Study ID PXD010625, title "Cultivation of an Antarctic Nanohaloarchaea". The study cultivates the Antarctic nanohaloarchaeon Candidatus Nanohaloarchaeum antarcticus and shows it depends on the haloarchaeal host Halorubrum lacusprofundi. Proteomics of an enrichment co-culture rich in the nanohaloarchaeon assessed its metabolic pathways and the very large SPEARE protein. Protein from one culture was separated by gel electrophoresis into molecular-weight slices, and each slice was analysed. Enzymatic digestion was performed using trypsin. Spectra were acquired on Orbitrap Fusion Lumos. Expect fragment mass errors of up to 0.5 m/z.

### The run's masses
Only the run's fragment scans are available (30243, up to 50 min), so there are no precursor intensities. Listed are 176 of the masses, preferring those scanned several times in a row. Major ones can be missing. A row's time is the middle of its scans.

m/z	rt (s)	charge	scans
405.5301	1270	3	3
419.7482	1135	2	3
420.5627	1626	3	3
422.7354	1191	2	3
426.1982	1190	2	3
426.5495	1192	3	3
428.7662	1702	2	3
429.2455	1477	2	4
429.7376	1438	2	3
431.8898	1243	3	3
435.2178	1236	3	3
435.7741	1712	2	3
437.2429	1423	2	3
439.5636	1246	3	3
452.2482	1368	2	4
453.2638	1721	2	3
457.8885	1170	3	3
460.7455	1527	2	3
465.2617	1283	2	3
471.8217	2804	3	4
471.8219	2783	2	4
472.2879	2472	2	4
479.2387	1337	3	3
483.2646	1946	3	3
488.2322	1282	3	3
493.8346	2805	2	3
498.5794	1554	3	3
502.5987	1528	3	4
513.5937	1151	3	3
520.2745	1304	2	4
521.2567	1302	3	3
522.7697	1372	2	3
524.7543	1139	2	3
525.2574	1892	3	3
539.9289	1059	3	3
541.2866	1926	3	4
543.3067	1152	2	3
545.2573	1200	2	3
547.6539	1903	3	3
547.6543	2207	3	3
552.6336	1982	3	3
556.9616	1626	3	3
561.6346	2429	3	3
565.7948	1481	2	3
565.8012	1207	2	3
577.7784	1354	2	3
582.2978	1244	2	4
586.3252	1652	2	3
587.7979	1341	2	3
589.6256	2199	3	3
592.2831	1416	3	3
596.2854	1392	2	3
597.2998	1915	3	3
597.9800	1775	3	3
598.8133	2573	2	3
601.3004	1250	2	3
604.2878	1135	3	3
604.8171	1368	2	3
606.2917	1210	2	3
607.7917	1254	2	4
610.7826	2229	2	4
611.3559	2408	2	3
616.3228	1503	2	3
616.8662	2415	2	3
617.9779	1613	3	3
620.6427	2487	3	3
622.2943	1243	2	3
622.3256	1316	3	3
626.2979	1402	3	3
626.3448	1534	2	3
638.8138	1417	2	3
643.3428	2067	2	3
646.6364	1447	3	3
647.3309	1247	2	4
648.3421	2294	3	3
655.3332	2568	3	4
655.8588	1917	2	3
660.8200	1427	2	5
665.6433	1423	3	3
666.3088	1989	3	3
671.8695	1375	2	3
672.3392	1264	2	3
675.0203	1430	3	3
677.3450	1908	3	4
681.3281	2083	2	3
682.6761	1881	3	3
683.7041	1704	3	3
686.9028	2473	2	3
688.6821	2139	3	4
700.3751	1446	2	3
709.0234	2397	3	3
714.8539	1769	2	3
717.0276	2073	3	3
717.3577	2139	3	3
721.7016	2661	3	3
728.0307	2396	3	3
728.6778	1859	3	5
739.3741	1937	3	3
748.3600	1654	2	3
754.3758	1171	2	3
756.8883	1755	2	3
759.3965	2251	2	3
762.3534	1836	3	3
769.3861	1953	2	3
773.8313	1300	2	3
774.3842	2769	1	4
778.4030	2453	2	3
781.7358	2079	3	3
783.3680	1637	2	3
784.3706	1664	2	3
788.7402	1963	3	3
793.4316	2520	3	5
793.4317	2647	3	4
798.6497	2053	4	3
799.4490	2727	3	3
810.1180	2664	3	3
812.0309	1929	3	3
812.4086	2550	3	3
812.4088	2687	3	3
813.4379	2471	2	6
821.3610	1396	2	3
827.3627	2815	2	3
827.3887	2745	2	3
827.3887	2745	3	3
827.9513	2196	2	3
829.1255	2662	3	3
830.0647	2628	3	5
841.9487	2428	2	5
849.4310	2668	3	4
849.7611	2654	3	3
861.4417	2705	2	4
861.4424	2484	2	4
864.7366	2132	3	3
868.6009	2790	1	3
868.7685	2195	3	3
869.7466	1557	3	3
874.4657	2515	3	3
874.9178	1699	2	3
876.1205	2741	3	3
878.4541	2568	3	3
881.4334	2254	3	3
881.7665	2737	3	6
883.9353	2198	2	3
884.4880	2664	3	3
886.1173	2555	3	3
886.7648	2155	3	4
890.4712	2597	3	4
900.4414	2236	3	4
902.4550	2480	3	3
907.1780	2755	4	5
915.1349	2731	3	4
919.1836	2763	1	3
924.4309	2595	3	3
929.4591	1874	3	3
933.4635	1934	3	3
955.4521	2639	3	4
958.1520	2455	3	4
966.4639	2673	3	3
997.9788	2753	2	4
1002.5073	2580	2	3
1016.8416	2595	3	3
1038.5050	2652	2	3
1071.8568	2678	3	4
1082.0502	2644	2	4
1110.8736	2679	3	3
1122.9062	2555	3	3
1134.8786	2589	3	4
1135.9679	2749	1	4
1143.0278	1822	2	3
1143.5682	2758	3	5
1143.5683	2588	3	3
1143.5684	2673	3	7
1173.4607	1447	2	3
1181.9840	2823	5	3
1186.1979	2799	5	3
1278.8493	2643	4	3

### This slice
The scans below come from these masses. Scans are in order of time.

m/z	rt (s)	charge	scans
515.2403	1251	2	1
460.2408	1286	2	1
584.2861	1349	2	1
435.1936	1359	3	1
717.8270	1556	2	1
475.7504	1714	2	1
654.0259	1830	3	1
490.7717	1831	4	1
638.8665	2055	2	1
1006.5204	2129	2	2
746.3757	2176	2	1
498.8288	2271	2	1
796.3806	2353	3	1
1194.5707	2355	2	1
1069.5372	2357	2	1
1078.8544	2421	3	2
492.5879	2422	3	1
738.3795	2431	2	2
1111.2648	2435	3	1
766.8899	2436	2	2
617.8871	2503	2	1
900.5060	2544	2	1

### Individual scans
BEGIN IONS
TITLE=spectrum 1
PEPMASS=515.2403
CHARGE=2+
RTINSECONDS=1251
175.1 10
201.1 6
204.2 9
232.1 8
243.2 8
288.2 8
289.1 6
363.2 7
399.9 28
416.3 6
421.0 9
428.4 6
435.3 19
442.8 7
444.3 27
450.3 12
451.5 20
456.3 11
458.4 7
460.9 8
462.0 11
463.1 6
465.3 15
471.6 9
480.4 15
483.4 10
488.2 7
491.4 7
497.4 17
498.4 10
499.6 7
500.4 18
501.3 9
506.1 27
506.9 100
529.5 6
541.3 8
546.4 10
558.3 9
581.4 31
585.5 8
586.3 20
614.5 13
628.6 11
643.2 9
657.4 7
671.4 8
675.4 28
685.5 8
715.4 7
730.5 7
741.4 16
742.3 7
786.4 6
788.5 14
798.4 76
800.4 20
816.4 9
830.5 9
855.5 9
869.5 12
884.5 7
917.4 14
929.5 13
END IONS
Marked peaks:
175.1 → y1
204.2 → a2
232.1 → b2
288.2 → y2
289.1 → b3
399.9 → y7++
435.3 → y8++
444.3 → y4
581.4 → y5
586.3 → b5
643.2 → b6
741.4 → y6
742.3 → b7
798.4 → y7
855.5 → b8
869.5 → y8
Best match: C[Carbamidomethyl]AGC[Carbamidomethyl]HGVLR (0.99)

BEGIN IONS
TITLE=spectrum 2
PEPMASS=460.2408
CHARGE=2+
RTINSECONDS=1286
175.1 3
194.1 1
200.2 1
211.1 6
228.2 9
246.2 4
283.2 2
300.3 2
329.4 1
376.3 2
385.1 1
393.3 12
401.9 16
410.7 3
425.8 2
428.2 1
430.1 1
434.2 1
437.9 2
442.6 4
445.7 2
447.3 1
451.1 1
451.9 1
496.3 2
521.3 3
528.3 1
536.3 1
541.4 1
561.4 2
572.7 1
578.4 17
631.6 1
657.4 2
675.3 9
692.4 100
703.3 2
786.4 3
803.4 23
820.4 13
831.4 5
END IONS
Marked peaks:
175.1 → y1
211.1 → b2-NH3
228.2 → b2
246.2 → y2
393.3 → y3
410.7 → y7++
521.3 → y4
561.4 → y5-NH3
578.4 → y5
675.3 → y6-NH3
692.4 → y6
803.4 → y7-NH3
820.4 → y7
Best match: VQNGQFAR (0.99)

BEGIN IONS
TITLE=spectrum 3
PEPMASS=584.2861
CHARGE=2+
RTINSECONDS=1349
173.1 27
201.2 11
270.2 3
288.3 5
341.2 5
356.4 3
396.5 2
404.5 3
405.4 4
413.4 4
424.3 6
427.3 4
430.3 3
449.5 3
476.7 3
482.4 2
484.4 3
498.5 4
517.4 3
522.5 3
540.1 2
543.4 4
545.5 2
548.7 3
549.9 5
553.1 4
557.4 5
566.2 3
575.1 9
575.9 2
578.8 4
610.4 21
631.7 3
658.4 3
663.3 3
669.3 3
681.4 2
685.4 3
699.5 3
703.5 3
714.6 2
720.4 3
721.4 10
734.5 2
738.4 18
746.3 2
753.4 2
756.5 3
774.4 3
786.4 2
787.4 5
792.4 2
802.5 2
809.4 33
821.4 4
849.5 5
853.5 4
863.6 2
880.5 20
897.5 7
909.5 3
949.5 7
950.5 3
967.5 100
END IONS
Marked peaks:
173.1 → a2
201.2 → b2
270.2 → b3-H2O
288.3 → b3
341.2 → b4-H2O
424.3 → y3
430.3 → b5
575.1 → p-H2O++
610.4 → y5
720.4 → y6-H2O
721.4 → y6-NH3
738.4 → y6
792.4 → y7-NH3
809.4 → y7
880.5 → y8
949.5 → y9-H2O
967.5 → y9
Best match: SISAAQGENYK (0.99)

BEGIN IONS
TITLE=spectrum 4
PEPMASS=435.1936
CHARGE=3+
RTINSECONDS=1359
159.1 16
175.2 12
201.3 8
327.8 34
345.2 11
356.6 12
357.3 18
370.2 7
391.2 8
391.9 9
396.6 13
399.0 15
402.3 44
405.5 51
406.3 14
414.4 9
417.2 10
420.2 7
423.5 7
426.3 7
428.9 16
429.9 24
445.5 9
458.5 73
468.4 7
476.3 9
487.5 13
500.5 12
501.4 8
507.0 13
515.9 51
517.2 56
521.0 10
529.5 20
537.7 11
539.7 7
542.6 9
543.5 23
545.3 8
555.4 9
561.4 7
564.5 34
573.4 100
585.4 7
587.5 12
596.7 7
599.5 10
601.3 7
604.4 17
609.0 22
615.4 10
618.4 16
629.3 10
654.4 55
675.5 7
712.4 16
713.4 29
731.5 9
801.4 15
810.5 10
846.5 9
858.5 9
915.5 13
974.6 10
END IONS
Marked peaks:
159.1 → b2
175.2 → y1
327.8 → y6++
345.2 → y3
402.3 → y4
429.9 → y8++
458.5 → y9++
515.9 → y10++
517.2 → y5
521.0 → b11-H2O++
573.4 → y11++
609.0 → y12++
654.4 → y6
801.4 → y7
858.5 → y8
915.5 → y9
Best match: SADDGGFHDGVAR (0.99)

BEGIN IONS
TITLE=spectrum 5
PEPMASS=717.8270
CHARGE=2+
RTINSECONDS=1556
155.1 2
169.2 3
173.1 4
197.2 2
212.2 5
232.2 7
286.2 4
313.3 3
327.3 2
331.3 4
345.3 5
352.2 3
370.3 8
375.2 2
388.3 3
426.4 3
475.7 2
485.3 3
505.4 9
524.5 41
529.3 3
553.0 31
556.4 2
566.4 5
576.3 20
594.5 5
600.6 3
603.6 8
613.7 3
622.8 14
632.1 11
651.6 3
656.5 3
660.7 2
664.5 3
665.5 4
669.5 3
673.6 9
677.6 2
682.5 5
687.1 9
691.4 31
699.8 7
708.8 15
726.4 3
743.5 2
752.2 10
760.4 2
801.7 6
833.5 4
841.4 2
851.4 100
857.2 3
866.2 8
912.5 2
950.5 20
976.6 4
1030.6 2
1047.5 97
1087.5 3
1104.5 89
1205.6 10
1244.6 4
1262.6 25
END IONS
Marked peaks:
155.1 → b2-H2O
173.1 → b2
212.2 → b3-H2O
232.2 → y2
313.3 → b4-H2O
327.3 → y3-H2O
331.3 → b4
345.3 → y3
370.3 → b5-H2O
388.3 → b5
426.4 → y7++
485.3 → b6
505.4 → y4
524.5 → y9++
553.0 → y10++
556.4 → a7
566.4 → b7-H2O
576.3 → y5
603.6 → y11++
622.8 → y12-H2O++
632.1 → y12++
673.6 → y13-H2O++
682.5 → y13++
691.4 → y6
708.8 → p-H2O++
726.4 → b8-H2O
833.5 → y7-H2O
841.4 → b9-H2O
851.4 → y7
912.5 → b10-H2O
950.5 → y8
1030.6 → y9-NH3
1047.5 → y9
1087.5 → y10-NH3
1104.5 → y10
1205.6 → y11
1244.6 → y12-H2O
1262.6 → y12
Best match: ATGTGPVC[Carbamidomethyl]DAC[Carbamidomethyl]LGR (0.99)

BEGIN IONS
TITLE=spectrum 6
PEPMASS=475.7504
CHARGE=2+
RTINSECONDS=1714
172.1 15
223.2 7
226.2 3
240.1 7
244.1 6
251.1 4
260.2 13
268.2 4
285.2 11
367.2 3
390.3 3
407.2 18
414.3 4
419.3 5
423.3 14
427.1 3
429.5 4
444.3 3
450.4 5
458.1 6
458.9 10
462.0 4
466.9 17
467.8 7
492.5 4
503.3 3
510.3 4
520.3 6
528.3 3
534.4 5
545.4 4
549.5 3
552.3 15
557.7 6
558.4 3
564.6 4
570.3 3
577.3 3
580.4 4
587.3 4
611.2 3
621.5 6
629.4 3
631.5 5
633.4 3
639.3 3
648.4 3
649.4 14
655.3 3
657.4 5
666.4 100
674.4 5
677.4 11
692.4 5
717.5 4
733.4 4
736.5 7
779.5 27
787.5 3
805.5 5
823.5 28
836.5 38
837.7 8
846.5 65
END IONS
Marked peaks:
172.1 → b2
260.2 → y2
268.2 → b3-NH3
285.2 → b3
423.3 → y3
466.9 → p-H2O++
510.3 → b5-H2O
528.3 → b5
534.4 → y4-H2O
552.3 → y4
648.4 → y5-H2O
649.4 → y5-NH3
666.4 → y5
674.4 → b6-NH3
779.5 → y6
787.5 → b7-NH3
836.5 → y7
837.7 → y7 isotope
Best match: NGINEYLK (0.99)

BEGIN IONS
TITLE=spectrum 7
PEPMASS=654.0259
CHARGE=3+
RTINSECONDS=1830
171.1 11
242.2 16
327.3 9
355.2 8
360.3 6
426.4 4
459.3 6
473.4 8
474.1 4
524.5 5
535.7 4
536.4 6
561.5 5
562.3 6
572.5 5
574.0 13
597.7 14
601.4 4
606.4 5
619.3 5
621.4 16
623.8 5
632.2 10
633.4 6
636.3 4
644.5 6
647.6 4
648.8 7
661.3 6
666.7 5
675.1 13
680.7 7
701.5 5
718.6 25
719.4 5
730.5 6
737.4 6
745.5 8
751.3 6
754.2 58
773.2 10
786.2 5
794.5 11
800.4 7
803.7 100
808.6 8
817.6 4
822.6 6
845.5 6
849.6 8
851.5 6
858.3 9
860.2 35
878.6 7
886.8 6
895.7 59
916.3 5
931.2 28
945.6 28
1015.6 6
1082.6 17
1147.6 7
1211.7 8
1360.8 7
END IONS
Marked peaks:
171.1 → b2
242.2 → b3
327.3 → a4
355.2 → b4
360.3 → y3
459.3 → y4
574.0 → y15+++
597.7 → y16+++ or y10-H2O++
606.4 → y10++
621.4 → b12++
675.1 → y11++
701.5 → y6-H2O
718.6 → y12++
751.3 → b14++
754.2 → y13++
794.5 → y14-H2O++
803.7 → y14++
858.3 → b16++
860.2 → y15++
878.6 → b9
895.7 → y16++
931.2 → y17++
945.6 → y8
1015.6 → b10
1082.6 → y9
1211.7 → y10
Best match: VAAIVASHEHPEFIVNVK (0.99)

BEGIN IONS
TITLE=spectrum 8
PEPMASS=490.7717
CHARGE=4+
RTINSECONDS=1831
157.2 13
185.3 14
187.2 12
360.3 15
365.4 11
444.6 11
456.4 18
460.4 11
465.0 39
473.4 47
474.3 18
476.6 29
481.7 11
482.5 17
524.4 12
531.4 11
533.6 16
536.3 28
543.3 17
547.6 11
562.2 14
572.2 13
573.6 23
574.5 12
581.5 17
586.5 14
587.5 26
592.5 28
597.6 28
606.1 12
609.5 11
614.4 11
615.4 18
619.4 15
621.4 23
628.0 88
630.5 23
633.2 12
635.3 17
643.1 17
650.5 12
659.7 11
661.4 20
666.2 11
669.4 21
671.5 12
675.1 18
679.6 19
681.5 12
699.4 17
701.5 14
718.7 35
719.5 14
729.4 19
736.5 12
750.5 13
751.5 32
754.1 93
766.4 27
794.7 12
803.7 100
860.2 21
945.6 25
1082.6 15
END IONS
The same neutral mass as scan 7, in a different charge state and at about the same time. The peaks in common include scan 7's b14++, y8, y9, y11++, y12++, y13++, y14++ and y15++.
Marked peaks:
360.3 → y3 or y6++
473.4 → y8++ or y12-H2O+++
572.2 → y5
675.1 → y11++
701.5 → y6-H2O
718.7 → y12++
751.5 → b14++
754.1 → y13++
803.7 → y14++
860.2 → y15++
945.6 → y8
1082.6 → y9
Best match: VAAIVASHEHPEFIVNVK (0.99)

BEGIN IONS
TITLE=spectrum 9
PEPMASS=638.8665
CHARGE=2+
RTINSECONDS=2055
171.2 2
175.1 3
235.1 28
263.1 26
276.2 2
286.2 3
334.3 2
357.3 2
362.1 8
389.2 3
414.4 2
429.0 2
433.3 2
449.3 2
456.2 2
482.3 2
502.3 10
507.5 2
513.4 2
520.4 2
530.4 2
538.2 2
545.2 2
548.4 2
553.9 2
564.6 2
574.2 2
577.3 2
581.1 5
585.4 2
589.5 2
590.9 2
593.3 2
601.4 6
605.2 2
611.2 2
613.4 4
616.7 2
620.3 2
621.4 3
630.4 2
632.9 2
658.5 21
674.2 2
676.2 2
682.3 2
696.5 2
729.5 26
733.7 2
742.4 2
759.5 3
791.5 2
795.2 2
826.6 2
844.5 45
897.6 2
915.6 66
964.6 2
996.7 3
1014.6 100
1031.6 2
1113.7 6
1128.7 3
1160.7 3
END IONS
Marked peaks:
175.1 → y1
235.1 → a2
263.1 → b2
276.2 → y2
334.3 → a3
362.1 → b3
389.2 → y3
449.3 → y9-H2O++
502.3 → y4
520.4 → a5
601.4 → y5
658.5 → y6
729.5 → y7
826.6 → y8-H2O
844.5 → y8
915.6 → y9
996.7 → y10-H2O
1014.6 → y10
1113.7 → y11
Best match: YVVADAGVLLTR (0.99)

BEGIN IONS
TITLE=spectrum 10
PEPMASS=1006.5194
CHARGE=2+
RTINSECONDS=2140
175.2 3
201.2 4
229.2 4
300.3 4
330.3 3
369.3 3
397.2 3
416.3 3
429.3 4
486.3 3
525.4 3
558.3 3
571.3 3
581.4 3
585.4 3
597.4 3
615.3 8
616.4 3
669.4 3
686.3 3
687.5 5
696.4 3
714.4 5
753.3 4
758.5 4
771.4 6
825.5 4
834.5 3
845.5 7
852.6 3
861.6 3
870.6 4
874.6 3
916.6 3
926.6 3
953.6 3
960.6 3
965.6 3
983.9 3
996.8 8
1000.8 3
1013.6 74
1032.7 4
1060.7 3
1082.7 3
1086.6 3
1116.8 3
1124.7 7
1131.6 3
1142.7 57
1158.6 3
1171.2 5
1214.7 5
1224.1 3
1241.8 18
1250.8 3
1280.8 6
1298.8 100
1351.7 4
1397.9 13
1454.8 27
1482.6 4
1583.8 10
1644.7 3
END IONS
Marked peaks:
175.2 → y1
201.2 → a2
229.2 → b2
300.3 → b3
416.3 → y4
429.3 → b4
558.3 → b5
597.4 → b6-H2O
615.3 → b6
616.4 → y6
669.4 → y7-H2O
686.3 → a7
687.5 → y7
696.4 → b7-H2O
714.4 → b7
753.3 → b8-H2O
758.5 → y8
771.4 → b8
845.5 → y9
852.6 → b9-H2O
870.6 → b9
916.6 → y10
1013.6 → y11
1124.7 → y12-H2O
1142.7 → y12
1241.8 → y13
1280.8 → y14-H2O
1298.8 → y14
1397.9 → y15
1454.8 → y16
1583.8 → y17
Best match: DLAEEGVGVEPASAASLAGLR (0.99)

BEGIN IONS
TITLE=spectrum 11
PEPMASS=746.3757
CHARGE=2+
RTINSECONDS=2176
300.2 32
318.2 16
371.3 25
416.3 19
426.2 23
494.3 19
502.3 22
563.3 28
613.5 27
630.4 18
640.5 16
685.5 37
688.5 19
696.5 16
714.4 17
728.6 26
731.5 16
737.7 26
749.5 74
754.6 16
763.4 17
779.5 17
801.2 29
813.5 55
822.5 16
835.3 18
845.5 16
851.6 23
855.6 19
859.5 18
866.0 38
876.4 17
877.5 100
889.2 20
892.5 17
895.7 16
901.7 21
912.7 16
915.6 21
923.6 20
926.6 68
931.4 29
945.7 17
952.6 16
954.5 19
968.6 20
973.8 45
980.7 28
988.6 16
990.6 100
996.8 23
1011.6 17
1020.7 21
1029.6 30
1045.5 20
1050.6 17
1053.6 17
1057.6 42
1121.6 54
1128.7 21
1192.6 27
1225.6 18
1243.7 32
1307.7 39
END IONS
Marked peaks:
300.2 → b3
371.3 → b4
416.3 → y3
502.3 → b5
563.3 → y4
731.5 → y5-H2O
737.7 → p-H2O++
749.5 → y5
877.5 → y6
990.6 → y7
1121.6 → y8
1192.6 → y9
1307.7 → y10
Best match: LADAMLQWM[Oxidation]QLR (0.99)

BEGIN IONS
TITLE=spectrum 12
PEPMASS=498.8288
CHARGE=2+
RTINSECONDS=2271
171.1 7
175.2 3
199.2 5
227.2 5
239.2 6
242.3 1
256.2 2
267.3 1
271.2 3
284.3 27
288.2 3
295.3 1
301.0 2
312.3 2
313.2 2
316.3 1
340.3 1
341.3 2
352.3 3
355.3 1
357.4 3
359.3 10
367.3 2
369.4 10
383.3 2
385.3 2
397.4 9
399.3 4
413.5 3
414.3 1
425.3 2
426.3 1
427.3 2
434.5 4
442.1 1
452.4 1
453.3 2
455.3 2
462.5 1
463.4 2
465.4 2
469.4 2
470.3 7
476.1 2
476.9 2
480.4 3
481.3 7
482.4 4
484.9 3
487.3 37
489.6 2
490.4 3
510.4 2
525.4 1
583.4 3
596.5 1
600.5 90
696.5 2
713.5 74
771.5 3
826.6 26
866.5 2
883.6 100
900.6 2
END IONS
Marked peaks:
171.1 → b2
175.2 → y1
271.2 → y2-NH3
284.3 → b3
288.2 → y2
341.3 → y3-H2O
357.4 → y6++
359.3 → y3
369.4 → a4
397.4 → b4
469.4 → y4-H2O
470.3 → y4-NH3
487.3 → y4
583.4 → y5-NH3
600.5 → y5
696.5 → y6-NH3
713.5 → y6
826.6 → y7
866.5 → y8-NH3
883.6 → y8
Best match: IGLLLQALR (0.90)

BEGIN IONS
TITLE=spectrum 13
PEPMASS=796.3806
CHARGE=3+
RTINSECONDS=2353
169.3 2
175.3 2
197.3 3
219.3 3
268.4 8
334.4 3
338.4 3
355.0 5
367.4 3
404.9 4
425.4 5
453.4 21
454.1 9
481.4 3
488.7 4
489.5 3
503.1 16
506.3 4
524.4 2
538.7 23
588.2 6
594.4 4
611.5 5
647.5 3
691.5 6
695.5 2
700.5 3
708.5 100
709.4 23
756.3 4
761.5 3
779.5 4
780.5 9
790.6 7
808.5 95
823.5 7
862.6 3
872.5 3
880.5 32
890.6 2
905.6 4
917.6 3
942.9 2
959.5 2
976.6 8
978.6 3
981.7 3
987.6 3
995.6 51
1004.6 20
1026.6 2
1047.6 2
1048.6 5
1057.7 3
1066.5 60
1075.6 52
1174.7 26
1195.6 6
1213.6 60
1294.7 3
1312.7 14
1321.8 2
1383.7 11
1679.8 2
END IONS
Marked peaks:
175.3 → y1
338.4 → y2
404.9 → b7++
425.4 → y3
453.4 → b8++
481.4 → b4
503.1 → b9++
538.7 → b10++
588.2 → b11++
708.5 → y5
780.5 → a7
808.5 → b7
823.5 → y6
862.6 → y7-H2O
880.5 → y7
905.6 → b8
976.6 → a9
978.6 → y8-NH3
995.6 → y8
1004.6 → b9
1048.6 → y9-H2O
1057.7 → b10-H2O
1066.5 → y9
1075.6 → b10
1174.7 → b11
1195.6 → y10-H2O
1213.6 → y10
1294.7 → y11-H2O
1312.7 → y11
1321.8 → b12
1383.7 → y12
1679.8 → b16
Best match: VHDELDVPVAVFADGDPWSYR (0.99)

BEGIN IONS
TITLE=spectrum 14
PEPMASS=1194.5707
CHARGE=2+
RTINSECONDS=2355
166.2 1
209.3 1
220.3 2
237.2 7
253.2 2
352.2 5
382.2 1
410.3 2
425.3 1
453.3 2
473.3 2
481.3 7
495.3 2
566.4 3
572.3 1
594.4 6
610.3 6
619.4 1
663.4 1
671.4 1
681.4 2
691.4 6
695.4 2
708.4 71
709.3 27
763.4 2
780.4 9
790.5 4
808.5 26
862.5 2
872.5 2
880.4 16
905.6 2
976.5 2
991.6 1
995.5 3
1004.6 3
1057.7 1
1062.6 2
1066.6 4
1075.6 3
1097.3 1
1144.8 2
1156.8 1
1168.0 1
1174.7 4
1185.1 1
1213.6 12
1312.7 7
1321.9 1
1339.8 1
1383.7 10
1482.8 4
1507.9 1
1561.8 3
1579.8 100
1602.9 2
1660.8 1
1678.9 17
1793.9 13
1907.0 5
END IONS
Marked peaks:
209.3 → a2
237.2 → b2
352.2 → b3
425.3 → y3
481.3 → b4
566.4 → a5
594.4 → b5
681.4 → a6
708.4 → y5
780.4 → a7
808.5 → b7
880.4 → y7
995.5 → y8
1004.6 → b9
1066.6 → y9
1075.6 → b10
1174.7 → b11
1213.6 → y10
1312.7 → y11
1383.7 → y12
1482.8 → y13
1561.8 → y14-H2O
1579.8 → y14
1678.9 → y15
1793.9 → y16
1907.0 → y17
Best match: VHDELDVPVAVFADGDPWSYR via the M+1 peak (0.99)

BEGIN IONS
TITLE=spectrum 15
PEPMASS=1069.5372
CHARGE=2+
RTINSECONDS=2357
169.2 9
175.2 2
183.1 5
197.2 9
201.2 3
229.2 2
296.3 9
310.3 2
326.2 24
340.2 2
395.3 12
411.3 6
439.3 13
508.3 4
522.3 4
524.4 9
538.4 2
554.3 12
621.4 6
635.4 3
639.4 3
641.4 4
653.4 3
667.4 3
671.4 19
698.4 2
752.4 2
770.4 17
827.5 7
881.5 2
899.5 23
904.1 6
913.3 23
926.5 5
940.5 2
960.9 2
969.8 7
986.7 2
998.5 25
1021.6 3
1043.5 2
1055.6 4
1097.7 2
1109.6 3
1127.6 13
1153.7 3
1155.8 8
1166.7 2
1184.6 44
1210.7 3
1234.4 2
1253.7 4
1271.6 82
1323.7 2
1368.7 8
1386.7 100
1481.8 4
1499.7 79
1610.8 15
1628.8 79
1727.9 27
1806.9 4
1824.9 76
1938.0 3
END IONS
Marked peaks:
175.2 → y1
183.1 → b2-H2O
201.2 → b2
296.3 → b3-H2O
395.3 → y3
411.3 → b4
524.4 → y4
621.4 → b6-H2O
639.4 → b6
653.4 → y5-H2O
671.4 → y5
770.4 → y6
881.5 → y7-H2O
899.5 → y7
904.1 → y16-H2O++
913.3 → y16++
926.5 → a9
969.8 → y17++
998.5 → y8
1109.6 → y9-H2O
1127.6 → y9
1166.7 → y10-H2O
1184.6 → y10
1253.7 → y11-H2O
1271.6 → y11
1368.7 → b13 or y12-H2O
1386.7 → y12
1481.8 → y13-H2O
1499.7 → y13
1610.8 → y14-H2O
1628.8 → y14
1727.9 → y15
1806.9 → y16-H2O
1824.9 → y16
1938.0 → y17
Best match: VTLPVELDSGEVEVFEGYR (0.99)

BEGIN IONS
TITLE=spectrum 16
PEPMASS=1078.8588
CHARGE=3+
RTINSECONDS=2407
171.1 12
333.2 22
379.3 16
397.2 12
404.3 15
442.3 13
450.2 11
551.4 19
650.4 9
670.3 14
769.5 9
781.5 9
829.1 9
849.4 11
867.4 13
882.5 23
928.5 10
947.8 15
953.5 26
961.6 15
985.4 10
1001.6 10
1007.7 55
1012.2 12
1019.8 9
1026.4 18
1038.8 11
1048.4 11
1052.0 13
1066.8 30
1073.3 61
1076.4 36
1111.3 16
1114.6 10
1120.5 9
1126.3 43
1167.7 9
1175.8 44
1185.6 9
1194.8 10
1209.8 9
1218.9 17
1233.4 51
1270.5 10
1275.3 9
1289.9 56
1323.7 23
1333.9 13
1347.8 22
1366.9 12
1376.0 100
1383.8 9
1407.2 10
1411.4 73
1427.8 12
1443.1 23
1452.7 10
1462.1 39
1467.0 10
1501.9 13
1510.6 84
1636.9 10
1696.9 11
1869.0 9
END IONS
Marked peaks:
333.2 → y2
397.2 → b4-NH3
404.3 → y3
551.4 → y4
650.4 → y5
781.5 → y6
867.4 → b9-H2O
882.5 → y7
953.5 → y8
961.6 → y16++
1012.2 → b19-H2O++
1026.4 → y17++
1076.4 → y18++ or b20-H2O++
1126.3 → y19++
1175.8 → y20++
1194.8 → y10
1233.4 → y21++
1289.9 → y22++
1323.7 → y11
1333.9 → b25-H2O++
1366.9 → y24-H2O++
1376.0 → y24++
1411.4 → y25++
1452.7 → y26-H2O++ or b14-NH3
1462.1 → y26++
1510.6 → y27++
1636.9 → y14
Best match: QSPTAGDLDVVTEREPTDEQLATMVFAWK (0.99)

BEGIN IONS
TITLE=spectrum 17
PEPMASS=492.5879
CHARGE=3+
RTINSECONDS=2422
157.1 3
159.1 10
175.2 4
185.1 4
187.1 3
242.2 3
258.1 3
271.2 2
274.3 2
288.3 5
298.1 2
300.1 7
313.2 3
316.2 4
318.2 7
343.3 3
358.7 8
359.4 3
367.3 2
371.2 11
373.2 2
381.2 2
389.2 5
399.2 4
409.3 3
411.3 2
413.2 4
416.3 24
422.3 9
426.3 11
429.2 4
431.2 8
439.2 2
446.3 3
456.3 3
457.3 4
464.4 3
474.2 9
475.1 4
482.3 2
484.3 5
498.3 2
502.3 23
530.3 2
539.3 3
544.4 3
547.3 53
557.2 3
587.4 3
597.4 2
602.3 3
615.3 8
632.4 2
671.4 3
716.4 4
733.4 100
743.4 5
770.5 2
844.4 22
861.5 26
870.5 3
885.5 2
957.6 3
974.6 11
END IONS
Against scan 11, this peptide measures about 15.99 Da lighter. Shared peaks include scan 11's b3, b4, b5 and y3. Moved by the same mass: that scan's y4 to 547.3, y5 to 733.4, y6 to 861.5, y7 to 974.6.
Marked peaks:
159.1 → W immonium
175.2 → y1
185.1 → b2
271.2 → y2-NH3
288.3 → y2
300.1 → b3
371.2 → b4
399.2 → y3-NH3
416.3 → y3
422.3 → y6-H2O++
431.2 → y6++
474.2 → a5
502.3 → b5
530.3 → y4-NH3
547.3 → y4
615.3 → b6
716.4 → y5-NH3
733.4 → y5
743.4 → b7
844.4 → y6-NH3
861.5 → y6
974.6 → y7
Best match: LADAMLQWMQLR (0.99)

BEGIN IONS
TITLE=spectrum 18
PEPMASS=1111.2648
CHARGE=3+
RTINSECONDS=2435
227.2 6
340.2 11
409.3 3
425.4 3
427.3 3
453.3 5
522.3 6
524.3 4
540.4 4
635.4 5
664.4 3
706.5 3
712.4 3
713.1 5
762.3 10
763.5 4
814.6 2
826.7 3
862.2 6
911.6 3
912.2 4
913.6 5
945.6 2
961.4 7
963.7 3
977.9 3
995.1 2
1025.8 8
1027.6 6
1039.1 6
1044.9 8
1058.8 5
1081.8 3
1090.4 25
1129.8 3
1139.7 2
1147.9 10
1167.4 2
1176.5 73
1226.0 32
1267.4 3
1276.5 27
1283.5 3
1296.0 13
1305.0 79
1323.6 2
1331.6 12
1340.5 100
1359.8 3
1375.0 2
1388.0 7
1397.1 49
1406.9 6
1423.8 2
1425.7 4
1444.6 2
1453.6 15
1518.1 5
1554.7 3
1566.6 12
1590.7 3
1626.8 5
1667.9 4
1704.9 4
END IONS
Marked peaks:
409.3 → b4-H2O
427.3 → b4
522.3 → b5-H2O
540.4 → b5
712.4 → y14++
762.3 → y15++
826.7 → y16++
862.2 → y17++
911.6 → y18++
913.6 → y8
961.4 → y19++
1025.8 → y20++
1090.4 → y21++
1147.9 → y22++
1176.5 → y23++
1226.0 → y24++
1276.5 → y25++
1296.0 → y26-H2O++ or y26-NH3++
1305.0 → y26++
1331.6 → y27-H2O++ or y27-NH3++
1340.5 → y27++
1397.1 → y28++
1406.9 → y14-NH3
1423.8 → y14
1453.6 → y29++
1518.1 → y30++
1566.6 → y31++
1704.9 → y17-H2O
Best match: SLPELLAGTVGDEEVVAEVPLGGADRLAVTPTR (0.99)

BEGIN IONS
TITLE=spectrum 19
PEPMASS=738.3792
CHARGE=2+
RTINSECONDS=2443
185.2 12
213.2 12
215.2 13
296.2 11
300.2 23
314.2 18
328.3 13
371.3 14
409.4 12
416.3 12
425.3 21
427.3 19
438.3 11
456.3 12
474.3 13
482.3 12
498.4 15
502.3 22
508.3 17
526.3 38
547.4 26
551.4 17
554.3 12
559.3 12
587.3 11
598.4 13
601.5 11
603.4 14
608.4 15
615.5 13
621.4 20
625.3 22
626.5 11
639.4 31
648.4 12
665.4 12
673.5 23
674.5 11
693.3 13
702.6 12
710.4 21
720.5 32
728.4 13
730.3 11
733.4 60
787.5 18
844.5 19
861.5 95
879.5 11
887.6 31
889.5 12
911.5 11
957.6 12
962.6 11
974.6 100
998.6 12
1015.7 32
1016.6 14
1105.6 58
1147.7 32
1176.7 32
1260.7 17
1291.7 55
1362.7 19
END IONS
Same neutral mass as scan 17, in a different charge state and at about the same time. Recurring here: scan 17's b4, b5, b6, y3, y4, y5, y6 and y7.
Marked peaks:
185.2 → b2
300.2 → b3
371.3 → b4
416.3 → y3
474.3 → a5
502.3 → b5
547.4 → y4
587.3 → a6
615.5 → b6
733.4 → y5
844.5 → y6-NH3
861.5 → y6
911.5 → b8-H2O
974.6 → y7
1105.6 → y8
1176.7 → y9
1291.7 → y10
1362.7 → y11
Best match: LADAMLQWMQLR (0.99)

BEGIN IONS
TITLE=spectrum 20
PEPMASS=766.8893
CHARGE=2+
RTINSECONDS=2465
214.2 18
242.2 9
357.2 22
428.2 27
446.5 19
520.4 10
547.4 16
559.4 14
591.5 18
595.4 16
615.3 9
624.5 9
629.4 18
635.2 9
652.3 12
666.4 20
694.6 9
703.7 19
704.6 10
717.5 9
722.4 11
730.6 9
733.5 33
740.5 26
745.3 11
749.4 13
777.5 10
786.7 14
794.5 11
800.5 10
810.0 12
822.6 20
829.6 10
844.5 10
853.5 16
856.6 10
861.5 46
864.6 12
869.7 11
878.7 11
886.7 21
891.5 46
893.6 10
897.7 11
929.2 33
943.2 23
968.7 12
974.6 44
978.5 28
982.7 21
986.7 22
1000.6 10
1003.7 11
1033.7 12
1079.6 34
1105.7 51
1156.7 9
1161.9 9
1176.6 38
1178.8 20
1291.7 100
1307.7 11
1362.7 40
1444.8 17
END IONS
Relative to scan 19, this peptide measures about 57.02 Da heavier. The peaks in common include scan 19's y4, y5, y6, y7, y8, y9, y10 and y11. Shifted by that mass: scan 19's b2 to 242.2, b3 to 357.2, b4 to 428.2, b5 to 559.4.
Marked peaks:
214.2 → a2
242.2 → b2
357.2 → b3
428.2 → b4
547.4 → y4
559.4 → b5
733.5 → y5
800.5 → b7
861.5 → y6
974.6 → y7
986.7 → b8
1105.7 → y8
1176.6 → y9
1291.7 → y10
1362.7 → y11
Best match: [Carbamidomethyl]-LADAMLQWMQLR (0.85); else another sequence or form (0.15)

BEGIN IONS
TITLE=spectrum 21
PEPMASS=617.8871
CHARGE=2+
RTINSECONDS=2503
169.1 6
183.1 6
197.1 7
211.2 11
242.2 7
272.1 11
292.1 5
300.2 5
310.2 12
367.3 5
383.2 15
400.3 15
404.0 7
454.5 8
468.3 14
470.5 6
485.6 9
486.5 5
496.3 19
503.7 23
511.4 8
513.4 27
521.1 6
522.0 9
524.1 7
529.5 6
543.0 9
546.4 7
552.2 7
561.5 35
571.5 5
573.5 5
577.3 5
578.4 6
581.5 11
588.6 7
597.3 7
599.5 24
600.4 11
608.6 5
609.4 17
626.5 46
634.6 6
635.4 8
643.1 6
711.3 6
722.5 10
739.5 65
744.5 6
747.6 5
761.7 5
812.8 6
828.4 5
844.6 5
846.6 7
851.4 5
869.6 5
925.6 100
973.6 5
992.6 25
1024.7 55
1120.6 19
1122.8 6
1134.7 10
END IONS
Marked peaks:
183.1 → a2
211.2 → b2
272.1 → y2
292.1 → b3-H2O
310.2 → b3
383.2 → y3-NH3
400.3 → y3
468.3 → a4
496.3 → b4
513.4 → y4
561.5 → y9++
626.5 → y5
722.5 → b6
739.5 → y6
925.6 → y7
1024.7 → y8
Best match: LPVWLLLQPR (0.99)

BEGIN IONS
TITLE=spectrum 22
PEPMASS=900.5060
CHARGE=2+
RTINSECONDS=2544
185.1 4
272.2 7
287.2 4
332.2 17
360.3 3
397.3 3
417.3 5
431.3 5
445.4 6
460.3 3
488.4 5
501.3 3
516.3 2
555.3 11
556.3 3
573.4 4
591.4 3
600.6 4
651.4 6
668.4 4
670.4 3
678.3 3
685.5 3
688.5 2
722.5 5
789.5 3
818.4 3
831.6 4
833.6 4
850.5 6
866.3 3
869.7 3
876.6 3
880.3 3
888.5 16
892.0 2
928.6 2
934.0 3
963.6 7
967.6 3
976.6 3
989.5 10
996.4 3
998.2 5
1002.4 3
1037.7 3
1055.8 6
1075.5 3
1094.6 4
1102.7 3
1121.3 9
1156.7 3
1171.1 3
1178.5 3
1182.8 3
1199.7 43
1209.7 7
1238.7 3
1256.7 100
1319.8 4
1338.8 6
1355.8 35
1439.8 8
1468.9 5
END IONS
Marked peaks:
185.1 → b2
272.2 → y2
332.2 → b3
417.3 → a4
445.4 → b4
516.3 → a5
555.3 → y5
556.3 → y5 isotope
573.4 → a6
651.4 → y6-NH3
668.4 → y6
670.4 → a7
831.6 → y7
888.5 → y8
989.5 → y9
1102.7 → y10
1199.7 → y11
1238.7 → y12-H2O
1256.7 → y12
1338.8 → y13-NH3
1355.8 → y13
1468.9 → y14
Best match: LAFLVGPLTGYLPGEPR (0.99)

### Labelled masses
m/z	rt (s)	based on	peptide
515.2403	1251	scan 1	C[Carbamidomethyl]AGC[Carbamidomethyl]HGVLR
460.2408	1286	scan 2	VQNGQFAR
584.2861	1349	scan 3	SISAAQGENYK
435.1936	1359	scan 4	SADDGGFHDGVAR
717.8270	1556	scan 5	ATGTGPVC[Carbamidomethyl]DAC[Carbamidomethyl]LGR
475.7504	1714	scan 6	NGINEYLK
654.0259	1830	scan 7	VAAIVASHEHPEFIVNVK
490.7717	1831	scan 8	VAAIVASHEHPEFIVNVK
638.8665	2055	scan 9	YVVADAGVLLTR
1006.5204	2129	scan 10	DLAEEGVGVEPASAASLAGLR
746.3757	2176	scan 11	LADAMLQWM[Oxidation]QLR
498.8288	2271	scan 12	IGLLLQALR
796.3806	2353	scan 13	VHDELDVPVAVFADGDPWSYR
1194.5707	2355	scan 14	VHDELDVPVAVFADGDPWSYR via the M+1 peak
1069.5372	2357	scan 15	VTLPVELDSGEVEVFEGYR
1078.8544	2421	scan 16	QSPTAGDLDVVTEREPTDEQLATMVFAWK
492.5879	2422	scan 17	LADAMLQWMQLR
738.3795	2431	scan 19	LADAMLQWMQLR
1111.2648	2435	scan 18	SLPELLAGTVGDEEVVAEVPLGGADRLAVTPTR
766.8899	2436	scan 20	[Carbamidomethyl]-LADAMLQWMQLR
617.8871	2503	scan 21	LPVWLLLQPR
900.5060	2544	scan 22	LAFLVGPLTGYLPGEPR